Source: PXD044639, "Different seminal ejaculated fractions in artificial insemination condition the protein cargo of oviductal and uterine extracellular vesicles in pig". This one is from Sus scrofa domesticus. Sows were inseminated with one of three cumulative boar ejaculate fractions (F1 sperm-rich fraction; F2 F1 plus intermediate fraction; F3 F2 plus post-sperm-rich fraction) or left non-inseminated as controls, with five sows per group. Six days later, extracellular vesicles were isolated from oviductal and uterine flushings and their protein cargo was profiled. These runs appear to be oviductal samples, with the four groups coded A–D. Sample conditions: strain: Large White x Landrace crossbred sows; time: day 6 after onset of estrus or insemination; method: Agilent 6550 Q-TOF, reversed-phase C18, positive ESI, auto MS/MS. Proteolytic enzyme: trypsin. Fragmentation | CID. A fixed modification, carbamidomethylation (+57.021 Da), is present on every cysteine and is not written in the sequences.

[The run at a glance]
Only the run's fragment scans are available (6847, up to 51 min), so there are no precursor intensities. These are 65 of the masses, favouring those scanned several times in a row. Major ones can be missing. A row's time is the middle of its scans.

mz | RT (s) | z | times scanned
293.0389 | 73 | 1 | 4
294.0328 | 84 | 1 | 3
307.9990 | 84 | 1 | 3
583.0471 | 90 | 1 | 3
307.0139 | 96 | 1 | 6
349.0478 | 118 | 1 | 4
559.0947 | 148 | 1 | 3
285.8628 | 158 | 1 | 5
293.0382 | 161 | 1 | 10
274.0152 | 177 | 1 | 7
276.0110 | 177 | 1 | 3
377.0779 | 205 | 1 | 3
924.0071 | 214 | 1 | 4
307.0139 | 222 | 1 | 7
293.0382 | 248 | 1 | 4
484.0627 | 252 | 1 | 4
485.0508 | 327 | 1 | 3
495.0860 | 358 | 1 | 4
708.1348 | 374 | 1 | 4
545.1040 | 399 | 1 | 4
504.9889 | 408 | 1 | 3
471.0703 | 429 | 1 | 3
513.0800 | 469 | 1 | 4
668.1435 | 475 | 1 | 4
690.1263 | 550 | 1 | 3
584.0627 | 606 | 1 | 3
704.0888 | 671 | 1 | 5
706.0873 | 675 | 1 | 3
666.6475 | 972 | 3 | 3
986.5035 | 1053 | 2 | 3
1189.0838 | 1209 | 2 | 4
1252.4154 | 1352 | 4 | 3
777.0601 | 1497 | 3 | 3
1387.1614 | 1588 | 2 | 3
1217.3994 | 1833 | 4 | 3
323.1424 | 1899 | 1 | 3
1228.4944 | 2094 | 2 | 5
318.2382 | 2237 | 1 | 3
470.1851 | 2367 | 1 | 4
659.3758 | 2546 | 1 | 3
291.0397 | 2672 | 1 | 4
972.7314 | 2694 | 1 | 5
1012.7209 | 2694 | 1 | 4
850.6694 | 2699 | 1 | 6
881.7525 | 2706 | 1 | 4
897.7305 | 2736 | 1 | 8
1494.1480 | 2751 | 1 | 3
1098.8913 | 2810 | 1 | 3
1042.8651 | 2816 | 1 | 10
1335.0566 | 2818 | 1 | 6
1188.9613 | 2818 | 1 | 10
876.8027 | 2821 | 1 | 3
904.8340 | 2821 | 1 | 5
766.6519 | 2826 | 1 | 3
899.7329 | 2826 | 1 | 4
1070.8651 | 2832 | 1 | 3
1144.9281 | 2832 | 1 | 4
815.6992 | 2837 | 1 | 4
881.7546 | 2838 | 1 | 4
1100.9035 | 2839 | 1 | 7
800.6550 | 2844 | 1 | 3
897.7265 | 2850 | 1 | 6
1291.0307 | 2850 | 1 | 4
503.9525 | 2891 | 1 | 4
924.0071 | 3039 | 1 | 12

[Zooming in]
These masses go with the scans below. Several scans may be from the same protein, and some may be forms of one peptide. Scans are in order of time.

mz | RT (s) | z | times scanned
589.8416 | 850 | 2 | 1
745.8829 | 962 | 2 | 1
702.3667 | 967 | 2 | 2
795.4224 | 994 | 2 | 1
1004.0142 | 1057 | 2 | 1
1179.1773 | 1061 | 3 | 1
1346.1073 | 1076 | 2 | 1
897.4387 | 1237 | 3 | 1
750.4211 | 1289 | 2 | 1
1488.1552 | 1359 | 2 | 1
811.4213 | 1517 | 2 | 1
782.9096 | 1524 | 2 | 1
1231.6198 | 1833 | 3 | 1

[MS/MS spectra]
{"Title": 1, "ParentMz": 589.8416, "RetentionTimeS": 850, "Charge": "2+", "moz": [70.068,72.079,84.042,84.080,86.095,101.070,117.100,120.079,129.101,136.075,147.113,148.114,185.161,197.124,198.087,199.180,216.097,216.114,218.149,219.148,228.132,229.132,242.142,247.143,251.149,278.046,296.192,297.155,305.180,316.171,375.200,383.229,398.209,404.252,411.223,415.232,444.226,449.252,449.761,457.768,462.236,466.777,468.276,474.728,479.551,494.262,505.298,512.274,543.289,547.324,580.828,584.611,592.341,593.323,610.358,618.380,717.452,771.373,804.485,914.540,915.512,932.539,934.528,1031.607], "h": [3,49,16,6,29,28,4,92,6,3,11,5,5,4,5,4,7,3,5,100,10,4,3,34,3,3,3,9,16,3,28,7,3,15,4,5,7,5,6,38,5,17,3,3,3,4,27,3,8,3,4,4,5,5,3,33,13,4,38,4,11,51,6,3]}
Identified fragments: y1 +K = 147.11; y2 +A = 218.15; y3 +S = 305.18; y4 +V = 404.25; y5 +T = 505.30; y6 +L = 618.38; y7 +V = 717.45; y8 +S = 804.49; y9 +Q = 932.54; y9²⁺ = 466.78; y10 +V = 1031.61; b2 +FV = 247.14; b3 +Q = 375.20; b4 +S = 462.24; y1-H2O = 129.10; y9-H2O = 914.54; y9-NH3 = 915.51; y9-H2O²⁺ = 457.77; b2-H2O = 229.13; b4-H2O = 444.23; b5-H2O = 543.29; a2 = 219.15; precursor-H2O²⁺ = 580.83; int(QS-H2O) = 198.09; int(QS) = 216.10; int(VQ) = 228.13; Imm-V = 72.08; Imm-K-NH3 = 84.08; Imm-L/I = 86.10; Imm-Q = 101.07; Imm-F = 120.08
Candidates:
  FVQSVLTVSAK: 99%

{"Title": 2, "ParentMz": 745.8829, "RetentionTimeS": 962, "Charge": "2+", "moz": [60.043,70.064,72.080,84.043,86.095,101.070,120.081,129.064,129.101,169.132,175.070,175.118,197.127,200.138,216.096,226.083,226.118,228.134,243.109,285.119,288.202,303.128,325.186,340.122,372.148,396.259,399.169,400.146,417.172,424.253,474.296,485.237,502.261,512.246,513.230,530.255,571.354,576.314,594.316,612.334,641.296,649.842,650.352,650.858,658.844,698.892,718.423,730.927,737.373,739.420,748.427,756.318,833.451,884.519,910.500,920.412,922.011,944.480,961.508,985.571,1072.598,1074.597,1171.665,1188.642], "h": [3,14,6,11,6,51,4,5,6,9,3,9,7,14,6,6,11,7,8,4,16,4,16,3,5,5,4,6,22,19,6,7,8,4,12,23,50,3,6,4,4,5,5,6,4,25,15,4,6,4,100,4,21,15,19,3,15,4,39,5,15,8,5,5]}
Identified fragments: y1 +R = 175.12; y2 +L = 288.20; y4 +SV = 474.30; y5 +P = 571.35; y6 +F = 718.42; y7 +D = 833.45; y8 +Q = 961.51; y9 +I = 1074.60; y10 +N = 1188.64; y11²⁺ +Q = 658.84; b2 +SS = 175.07; b3 +Q = 303.13; b4 +N = 417.17; b5 +I = 530.26; b8 +QDF = 920.41; y8-NH3 = 944.48; y11-H2O²⁺ = 649.84; b3-H2O = 285.12; b4-NH3 = 400.15; b5-H2O = 512.25; b5-NH3 = 513.23; b6-NH3 = 641.30; b7-NH3 = 756.32; a5 = 502.26; precursor-NH3²⁺ = 737.37; int(NI-CO) = 200.14; int(SQ) = 216.10; int(NI) = 228.13; int(QN) = 243.11; Imm-S = 60.04; Imm-P = 70.06; Imm-V = 72.08; Imm-Q-NH3 = 84.04; Imm-L/I = 86.10; Imm-Q = 101.07; Imm-F = 120.08
Candidates:
  SSQNIQDFPSVLR: 99%

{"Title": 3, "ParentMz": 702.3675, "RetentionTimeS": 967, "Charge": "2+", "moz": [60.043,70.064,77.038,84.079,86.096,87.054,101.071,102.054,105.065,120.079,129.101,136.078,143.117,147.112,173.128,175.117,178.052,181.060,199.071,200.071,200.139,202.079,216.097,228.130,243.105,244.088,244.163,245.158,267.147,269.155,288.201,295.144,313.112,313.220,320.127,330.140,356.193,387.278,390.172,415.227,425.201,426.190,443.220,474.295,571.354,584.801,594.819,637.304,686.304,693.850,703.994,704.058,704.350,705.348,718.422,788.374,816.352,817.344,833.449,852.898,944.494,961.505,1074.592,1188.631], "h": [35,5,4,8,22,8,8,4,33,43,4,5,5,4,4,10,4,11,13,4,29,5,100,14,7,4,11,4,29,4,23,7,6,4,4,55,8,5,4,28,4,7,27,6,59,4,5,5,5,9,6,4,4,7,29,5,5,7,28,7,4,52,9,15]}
Relative to scan 2, the neutral mass is about 87.03 Da lighter. Recurring here: scan 2's y2, y4, y5, y6, y7, y8, y9 and y10. Moved by the same mass: that scan's b3 to 216.10 (b2 here), b4 to 330.14 (b3 here), b5 to 443.22 (b4 here).
Identified fragments: y1 +R = 175.12; y2 +L = 288.20; y4 +SV = 474.30; y5 +P = 571.35; y6 +F = 718.42; y7 +D = 833.45; y8 +Q = 961.51; y9 +I = 1074.59; y10 +N = 1188.63; y10²⁺ = 594.82; b2 +SQ = 216.10; b3 +N = 330.14; b4 +I = 443.22; b6 +QD = 686.30; b2-NH3 = 199.07; b3-NH3 = 313.11; b4-NH3 = 426.19; b7-NH3 = 816.35; a1 = 60.04; a4 = 415.23; precursor-NH3²⁺ = 693.85; int(QNI) = 356.19; Imm-P = 70.06; Imm-L/I = 86.10; Imm-N = 87.05; Imm-Q = 101.07; Imm-F = 120.08
Candidates:
  SQNIQDFPSVLR: 99%

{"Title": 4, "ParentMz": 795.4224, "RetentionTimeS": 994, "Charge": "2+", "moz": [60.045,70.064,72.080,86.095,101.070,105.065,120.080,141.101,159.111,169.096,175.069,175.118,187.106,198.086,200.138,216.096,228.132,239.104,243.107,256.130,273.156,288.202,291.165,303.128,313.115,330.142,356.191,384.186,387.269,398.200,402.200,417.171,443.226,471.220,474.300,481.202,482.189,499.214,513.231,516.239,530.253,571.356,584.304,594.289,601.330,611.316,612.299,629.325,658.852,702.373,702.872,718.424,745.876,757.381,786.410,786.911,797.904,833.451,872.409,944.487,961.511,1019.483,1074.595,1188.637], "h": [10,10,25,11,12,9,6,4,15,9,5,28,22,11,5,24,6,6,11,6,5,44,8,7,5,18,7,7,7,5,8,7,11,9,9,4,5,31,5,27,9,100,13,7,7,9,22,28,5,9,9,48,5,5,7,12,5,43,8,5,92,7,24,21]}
Compared with scan 2, this peptide measures about 99.08 Da heavier. Recurring here: that scan's y4, y5, y6, y7, y8, y9, y10 and y11²⁺. Moved by the same mass: scan 2's b3 to 402.20 (b4 here), b4 to 516.24 (b5 here), b5 to 629.33 (b6 here), b8 to 1019.48 (b9 here).
Identified fragments: y1 +R = 175.12; y2 +L = 288.20; y3 +V = 387.27; y4 +S = 474.30; y5 +P = 571.36; y6 +F = 718.42; y7 +D = 833.45; y8 +Q = 961.51; y9 +I = 1074.60; y10 +N = 1188.64; y11²⁺ +Q = 658.85; y12²⁺ +S = 702.37; y13²⁺ +S = 745.88; b2 +VS = 187.11; b4 +SQ = 402.20; b5 +N = 516.24; b6 +I = 629.33; b7 +Q = 757.38; b8 +D = 872.41; b9 +F = 1019.48; y8-NH3 = 944.49; b2-H2O = 169.10; b3-H2O = 256.13; b4-H2O = 384.19; b5-NH3 = 499.21; b6-H2O = 611.32; b6-NH3 = 612.30; a2 = 159.11; a6 = 601.33; precursor-H2O²⁺ = 786.41; precursor-NH3²⁺ = 786.91; int(SQ-H2O) = 198.09; int(NI-CO) = 200.14; int(SQ) = 216.10; int(NI) = 228.13; int(QN) = 243.11; int(SSQ) = 303.13; int(SQN) = 330.14; int(QNI) = 356.19; int(SSQN) = 417.17; int(SQNI) = 443.23; int(NIQD) = 471.22; Imm-S = 60.05; Imm-P = 70.06; Imm-V = 72.08; Imm-L/I = 86.10; Imm-Q = 101.07; Imm-F = 120.08; y12²⁺ 13C = 702.87
Candidates:
  VSSQNIQDFPSVLR: 99%

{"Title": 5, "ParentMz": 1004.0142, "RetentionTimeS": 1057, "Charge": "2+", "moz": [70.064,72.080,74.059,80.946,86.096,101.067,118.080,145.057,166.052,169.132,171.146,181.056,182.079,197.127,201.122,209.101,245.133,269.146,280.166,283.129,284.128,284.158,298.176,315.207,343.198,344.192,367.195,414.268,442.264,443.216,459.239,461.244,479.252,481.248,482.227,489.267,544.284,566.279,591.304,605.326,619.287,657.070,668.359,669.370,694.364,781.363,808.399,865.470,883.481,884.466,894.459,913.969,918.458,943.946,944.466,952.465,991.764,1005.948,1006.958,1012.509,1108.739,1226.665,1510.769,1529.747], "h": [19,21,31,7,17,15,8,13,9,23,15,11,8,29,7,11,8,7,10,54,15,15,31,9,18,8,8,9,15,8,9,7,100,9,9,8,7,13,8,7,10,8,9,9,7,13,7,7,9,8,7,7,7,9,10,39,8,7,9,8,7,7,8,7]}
Identified fragments: y1 +Y = 182.08; y2 +T = 283.13; y4 +PV = 479.25; y5 +S = 566.28; y7 +QS = 781.36; y8 +L = 894.46; b4 = 343.20; b5 +V = 442.26; b10 = 883.48; b13 +ETL = 1226.67; y4-H2O = 461.24; b10-H2O = 865.47; b16-H2O = 1510.77; a2 = 171.15; a5 = 414.27; int(PVT-H2O) = 280.17; int(SPV) = 284.16; int(PVT) = 298.18; int(PVETLQ) = 668.36; Imm-P = 70.06; Imm-V = 72.08; Imm-T = 74.06; Imm-L/I = 86.10
Candidates:
  VVSGVSTGPVETLQSSPVTY: 90%

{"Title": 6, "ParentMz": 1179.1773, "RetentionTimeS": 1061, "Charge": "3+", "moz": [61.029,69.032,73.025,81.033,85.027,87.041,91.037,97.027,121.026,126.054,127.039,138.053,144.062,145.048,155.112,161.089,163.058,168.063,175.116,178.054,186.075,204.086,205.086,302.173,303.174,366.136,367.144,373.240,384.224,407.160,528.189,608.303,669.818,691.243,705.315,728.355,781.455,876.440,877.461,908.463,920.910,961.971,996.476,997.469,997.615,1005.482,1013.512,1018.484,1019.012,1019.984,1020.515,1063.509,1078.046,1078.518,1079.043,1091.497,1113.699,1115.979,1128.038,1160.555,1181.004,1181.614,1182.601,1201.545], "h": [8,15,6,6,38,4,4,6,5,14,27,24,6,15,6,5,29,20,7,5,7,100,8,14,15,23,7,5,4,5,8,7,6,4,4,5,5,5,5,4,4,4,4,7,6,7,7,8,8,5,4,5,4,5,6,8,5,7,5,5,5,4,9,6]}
Identified fragments: nothing assigned
Candidates: unassigned

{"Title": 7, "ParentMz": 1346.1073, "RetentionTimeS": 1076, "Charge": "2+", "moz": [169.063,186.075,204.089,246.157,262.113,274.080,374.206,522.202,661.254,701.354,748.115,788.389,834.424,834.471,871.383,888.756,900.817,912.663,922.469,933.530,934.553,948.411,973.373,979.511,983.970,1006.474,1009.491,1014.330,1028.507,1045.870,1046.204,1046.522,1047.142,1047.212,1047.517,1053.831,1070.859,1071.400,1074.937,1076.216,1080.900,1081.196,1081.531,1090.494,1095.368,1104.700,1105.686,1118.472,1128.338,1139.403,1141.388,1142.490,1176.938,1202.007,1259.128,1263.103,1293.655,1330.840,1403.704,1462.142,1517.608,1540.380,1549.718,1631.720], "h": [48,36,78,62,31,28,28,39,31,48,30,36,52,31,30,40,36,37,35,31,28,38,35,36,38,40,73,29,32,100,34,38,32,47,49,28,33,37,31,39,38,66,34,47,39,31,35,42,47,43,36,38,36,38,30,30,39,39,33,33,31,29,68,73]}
Identified fragments: y2 +AR = 246.16; y3 +Q = 374.21; y6 +PET = 701.35; y7 +S = 788.39; y8 +C = 948.41; y13 = 1549.72; b10 = 1142.49; b13 +PDY = 1517.61
Candidates:
  YFNTGQTCVAPDYILCSPETQAR: 90%

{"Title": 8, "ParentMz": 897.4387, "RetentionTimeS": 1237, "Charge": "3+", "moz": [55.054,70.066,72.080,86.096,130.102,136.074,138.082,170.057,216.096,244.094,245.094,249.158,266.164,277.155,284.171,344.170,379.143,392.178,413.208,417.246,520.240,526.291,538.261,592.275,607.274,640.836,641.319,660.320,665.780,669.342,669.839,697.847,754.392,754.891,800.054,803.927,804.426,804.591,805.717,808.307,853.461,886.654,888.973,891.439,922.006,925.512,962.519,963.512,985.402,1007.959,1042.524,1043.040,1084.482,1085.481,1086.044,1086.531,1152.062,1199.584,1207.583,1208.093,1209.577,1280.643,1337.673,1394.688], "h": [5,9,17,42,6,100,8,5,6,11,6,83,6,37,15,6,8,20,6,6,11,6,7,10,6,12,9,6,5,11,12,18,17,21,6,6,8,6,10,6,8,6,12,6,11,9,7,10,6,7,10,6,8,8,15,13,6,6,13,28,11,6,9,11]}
Identified fragments: y2 +HK = 284.17; y3 +E = 413.21; y4 +L = 526.29; y8 = 925.51; y11 +PEE = 1280.64; y11²⁺ = 640.84; y12 +G = 1337.67; y12²⁺ = 669.34; y13 +G = 1394.69; y13²⁺ = 697.85; y14²⁺ +L = 754.39; y15²⁺ +V = 803.93; y16²⁺ +V = 853.46; y17²⁺ +A = 888.97; y18²⁺ +F = 962.52; y19²⁺ +C = 1042.52; y20²⁺ +S = 1086.04; y22²⁺ +DQ = 1207.58; b2 +YL = 277.16; b3 +D = 392.18; b4 +Q = 520.24; b5 +S = 607.27; b8 +CFA = 985.40; b9 +V = 1084.48; y2-H2O = 266.16; y12-H2O²⁺ = 660.32; a2 = 249.16; precursor-H2O³⁺ = 891.44; int(QS) = 216.10; int(DQ) = 244.09; int(CFA) = 379.14; Imm-P = 70.07; Imm-V = 72.08; Imm-L/I = 86.10; Imm-Y = 136.07; y12²⁺ 13C = 669.84; y14²⁺ 13C = 754.89; y15²⁺ 13C = 804.43; b9 13C = 1085.48; y22²⁺ 13C = 1208.09
Candidates:
  YLDQSCFAVVLGGPEETGQLLEHK: 99%

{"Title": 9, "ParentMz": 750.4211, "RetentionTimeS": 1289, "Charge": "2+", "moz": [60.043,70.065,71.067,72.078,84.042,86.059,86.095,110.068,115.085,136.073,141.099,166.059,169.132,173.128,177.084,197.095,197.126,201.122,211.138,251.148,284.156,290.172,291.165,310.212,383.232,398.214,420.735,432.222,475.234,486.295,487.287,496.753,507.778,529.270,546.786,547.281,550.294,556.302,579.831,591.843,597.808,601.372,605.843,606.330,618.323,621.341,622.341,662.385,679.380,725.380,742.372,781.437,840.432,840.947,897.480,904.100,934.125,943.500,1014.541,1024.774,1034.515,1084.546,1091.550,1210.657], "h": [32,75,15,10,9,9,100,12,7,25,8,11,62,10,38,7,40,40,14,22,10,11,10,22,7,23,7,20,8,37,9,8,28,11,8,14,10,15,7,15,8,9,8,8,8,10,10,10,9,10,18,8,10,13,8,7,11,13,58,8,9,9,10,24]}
Identified fragments: nothing assigned
Candidates: none found

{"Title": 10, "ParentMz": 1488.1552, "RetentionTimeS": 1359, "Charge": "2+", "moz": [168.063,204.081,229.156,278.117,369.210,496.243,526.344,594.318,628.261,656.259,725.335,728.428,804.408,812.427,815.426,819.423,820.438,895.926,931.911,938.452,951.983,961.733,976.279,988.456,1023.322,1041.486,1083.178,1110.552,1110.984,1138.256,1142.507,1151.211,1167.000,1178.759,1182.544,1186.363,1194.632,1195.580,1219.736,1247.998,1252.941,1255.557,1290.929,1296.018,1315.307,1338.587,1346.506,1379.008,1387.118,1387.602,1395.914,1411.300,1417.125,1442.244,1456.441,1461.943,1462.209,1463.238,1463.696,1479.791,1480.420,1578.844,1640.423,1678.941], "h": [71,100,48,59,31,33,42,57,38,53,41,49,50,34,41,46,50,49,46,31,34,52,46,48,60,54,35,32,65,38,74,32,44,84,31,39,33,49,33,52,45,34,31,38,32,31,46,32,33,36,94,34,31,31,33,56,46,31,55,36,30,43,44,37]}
Identified fragments: y5 = 594.32; y7 +FA = 812.43; y24²⁺ = 1338.59; y25²⁺ +P = 1387.12; b5 = 496.24; b6 +C = 656.26; y2-NH3 = 229.16; y10-NH3 = 1110.55
Candidates:
  DSPPVCPVDASGCFTEEVTDFAGQYVK: 60%

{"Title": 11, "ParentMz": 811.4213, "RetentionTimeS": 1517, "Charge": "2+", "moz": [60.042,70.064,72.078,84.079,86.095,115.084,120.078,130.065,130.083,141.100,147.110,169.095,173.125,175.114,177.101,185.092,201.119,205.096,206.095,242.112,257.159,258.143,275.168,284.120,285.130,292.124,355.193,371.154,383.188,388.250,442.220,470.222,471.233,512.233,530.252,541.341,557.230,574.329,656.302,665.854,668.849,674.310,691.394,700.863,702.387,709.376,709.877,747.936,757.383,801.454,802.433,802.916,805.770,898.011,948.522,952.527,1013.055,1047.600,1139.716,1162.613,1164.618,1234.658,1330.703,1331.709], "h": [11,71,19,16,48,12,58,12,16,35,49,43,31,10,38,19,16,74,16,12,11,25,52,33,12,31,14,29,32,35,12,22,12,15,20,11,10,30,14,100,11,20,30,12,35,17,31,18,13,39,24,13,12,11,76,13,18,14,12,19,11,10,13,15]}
Identified fragments: y1 +K = 147.11; y2 +Q = 275.17; y3 +L = 388.25; y4 +W = 574.33; y5 +Q = 702.39; y6 +V = 801.45; y7 +F = 948.52; y8 +V = 1047.60; y9 +D = 1162.61; y11 +PA = 1330.70; y11²⁺ = 665.85; y12²⁺ +S = 709.38; b2 +GF = 205.10; b3 +S = 292.12; b7 = 674.31; y1-NH3 = 130.08; y2-H2O = 257.16; y2-NH3 = 258.14; y12-NH3²⁺ = 700.86; b6-H2O = 557.23; b7-H2O = 656.30; a2 = 177.10; int(PA-CO) = 141.10; int(PA) = 169.10; int(PAD) = 284.12; int(SPAD) = 371.15; int(PADV) = 383.19; int(PADVF) = 530.25; Imm-P = 70.06; Imm-V = 72.08; Imm-K-NH3 = 84.08; Imm-L/I = 86.10; Imm-F = 120.08; y11 13C = 1331.71
Candidates:
  GFSPADVFVQWLQK: 99%

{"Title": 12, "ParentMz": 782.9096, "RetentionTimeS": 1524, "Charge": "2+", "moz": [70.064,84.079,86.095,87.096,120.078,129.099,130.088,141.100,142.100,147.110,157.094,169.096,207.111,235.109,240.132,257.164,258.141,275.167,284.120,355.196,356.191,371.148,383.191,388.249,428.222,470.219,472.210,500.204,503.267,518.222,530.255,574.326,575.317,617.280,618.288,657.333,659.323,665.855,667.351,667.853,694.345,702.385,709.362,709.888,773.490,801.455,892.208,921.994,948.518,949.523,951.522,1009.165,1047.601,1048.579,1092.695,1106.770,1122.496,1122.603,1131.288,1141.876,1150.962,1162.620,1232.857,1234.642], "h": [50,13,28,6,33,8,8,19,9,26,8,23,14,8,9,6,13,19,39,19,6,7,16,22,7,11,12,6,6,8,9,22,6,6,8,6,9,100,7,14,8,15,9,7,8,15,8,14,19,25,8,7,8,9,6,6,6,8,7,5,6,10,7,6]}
Against scan 11, this peptide measures about 57.02 Da lighter. Shared peaks include scan 11's y4, y5, y6, y7, y8, y9, y11²⁺ and y12²⁺. Moved by the same mass: scan 11's b3 to 235.11 (b2 here), b7 to 617.28 (b6 here).
Identified fragments: y1 +K = 147.11; y2 +Q = 275.17; y3 +L = 388.25; y4 +W = 574.33; y5 +Q = 702.39; y6 +V = 801.46; y7 +F = 948.52; y8 +V = 1047.60; y9 +D = 1162.62; y11²⁺ +PA = 665.86; y12²⁺ +S = 709.36; b2 +FS = 235.11; b5 +PAD = 518.22; b6 +V = 617.28; y1-NH3 = 130.09; y2-NH3 = 258.14; y11-NH3²⁺ = 657.33; b5-H2O = 500.20; a2 = 207.11; int(PA-CO) = 141.10; int(PA) = 169.10; int(PAD) = 284.12; int(PADV) = 383.19; int(QWL) = 428.22; int(PADVF) = 530.26; Imm-P = 70.06; Imm-K-NH3 = 84.08; Imm-L/I = 86.10; Imm-F = 120.08
Candidates:
  FSPADVFVQWLQK: 99%

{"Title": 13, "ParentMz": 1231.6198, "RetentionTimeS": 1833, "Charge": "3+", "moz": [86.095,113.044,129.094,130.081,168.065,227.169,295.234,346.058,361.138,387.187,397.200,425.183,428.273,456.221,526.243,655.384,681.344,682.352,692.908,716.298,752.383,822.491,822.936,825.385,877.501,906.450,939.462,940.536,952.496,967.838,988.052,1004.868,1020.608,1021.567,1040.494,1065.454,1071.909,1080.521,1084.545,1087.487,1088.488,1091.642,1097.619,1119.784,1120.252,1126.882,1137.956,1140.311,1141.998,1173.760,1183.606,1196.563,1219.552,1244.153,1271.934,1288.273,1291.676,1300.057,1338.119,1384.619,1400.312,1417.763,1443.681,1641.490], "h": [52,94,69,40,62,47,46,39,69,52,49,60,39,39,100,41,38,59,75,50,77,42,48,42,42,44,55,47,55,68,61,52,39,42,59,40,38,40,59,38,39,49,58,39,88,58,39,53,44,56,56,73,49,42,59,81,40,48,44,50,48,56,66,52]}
Identified fragments: y4 = 526.24; y7 +DLA = 825.39; y9 +DF = 1087.49; y12 +DQI = 1443.68; y20²⁺ = 1196.56; b10 = 1020.61; b11 +A = 1091.64; Imm-L/I = 86.10; y9 13C = 1088.49
Candidates:
  ILIPGINEAVAPLTEEELALYDQIDFDLAEYSK: 60%

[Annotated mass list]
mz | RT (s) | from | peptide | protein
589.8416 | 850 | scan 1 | FVQSVLTVSAK | Ig mu chain C region (A0A8D0SB03)
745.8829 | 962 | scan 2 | SSQNIQDFPSVLR | Ig mu chain C region (A0A8D0SB03)
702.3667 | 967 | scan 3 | SQNIQDFPSVLR | Ig mu chain C region (A0A8D0SB03)
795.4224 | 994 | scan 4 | VSSQNIQDFPSVLR | Ig mu chain C region (A0A8D0SB03)
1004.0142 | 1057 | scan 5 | VVSGVSTGPVETLQSSPVTY | Ig mu chain C region (A0A8D0SB03)
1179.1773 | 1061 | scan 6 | unknown | -
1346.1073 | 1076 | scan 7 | YFNTGQTCVAPDYILCSPETQAR | Aldehyde dehydrogenase (A0A480J2W5)
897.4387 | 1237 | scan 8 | YLDQSCFAVVLGGPEETGQLLEHK | Aldehyde dehydrogenase (A0A480J2W5)
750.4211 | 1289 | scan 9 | unknown | -
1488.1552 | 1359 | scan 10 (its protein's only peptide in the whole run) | DSPPVCPVDASGCFTEEVTDFAGQYVK (uncertain) | IARS1, if the peptide is right (rests on one peptide)
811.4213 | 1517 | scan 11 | GFSPADVFVQWLQK | Ig mu chain C region (A0A8D0SB03)
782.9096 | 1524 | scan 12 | FSPADVFVQWLQK | Ig mu chain C region (A0A8D0SB03)
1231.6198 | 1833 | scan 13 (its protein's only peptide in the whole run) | ILIPGINEAVAPLTEEELALYDQIDFDLAEYSK (uncertain) | CNDP2, if the peptide is right (rests on one peptide)

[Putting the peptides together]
- Scans 1, 2, 3, 4, 5, 11 and 12: 7 peptides of Ig mu chain C region (A0A8D0SB03). These scans cover residues 120-133, 228-247, 426-439 and 466-476 of its 526 residues.
- Scans 7 and 8: 2 peptides of Aldehyde dehydrogenase (A0A480J2W5). These scans cover residues 157-180 and 237-259 of its 468 residues.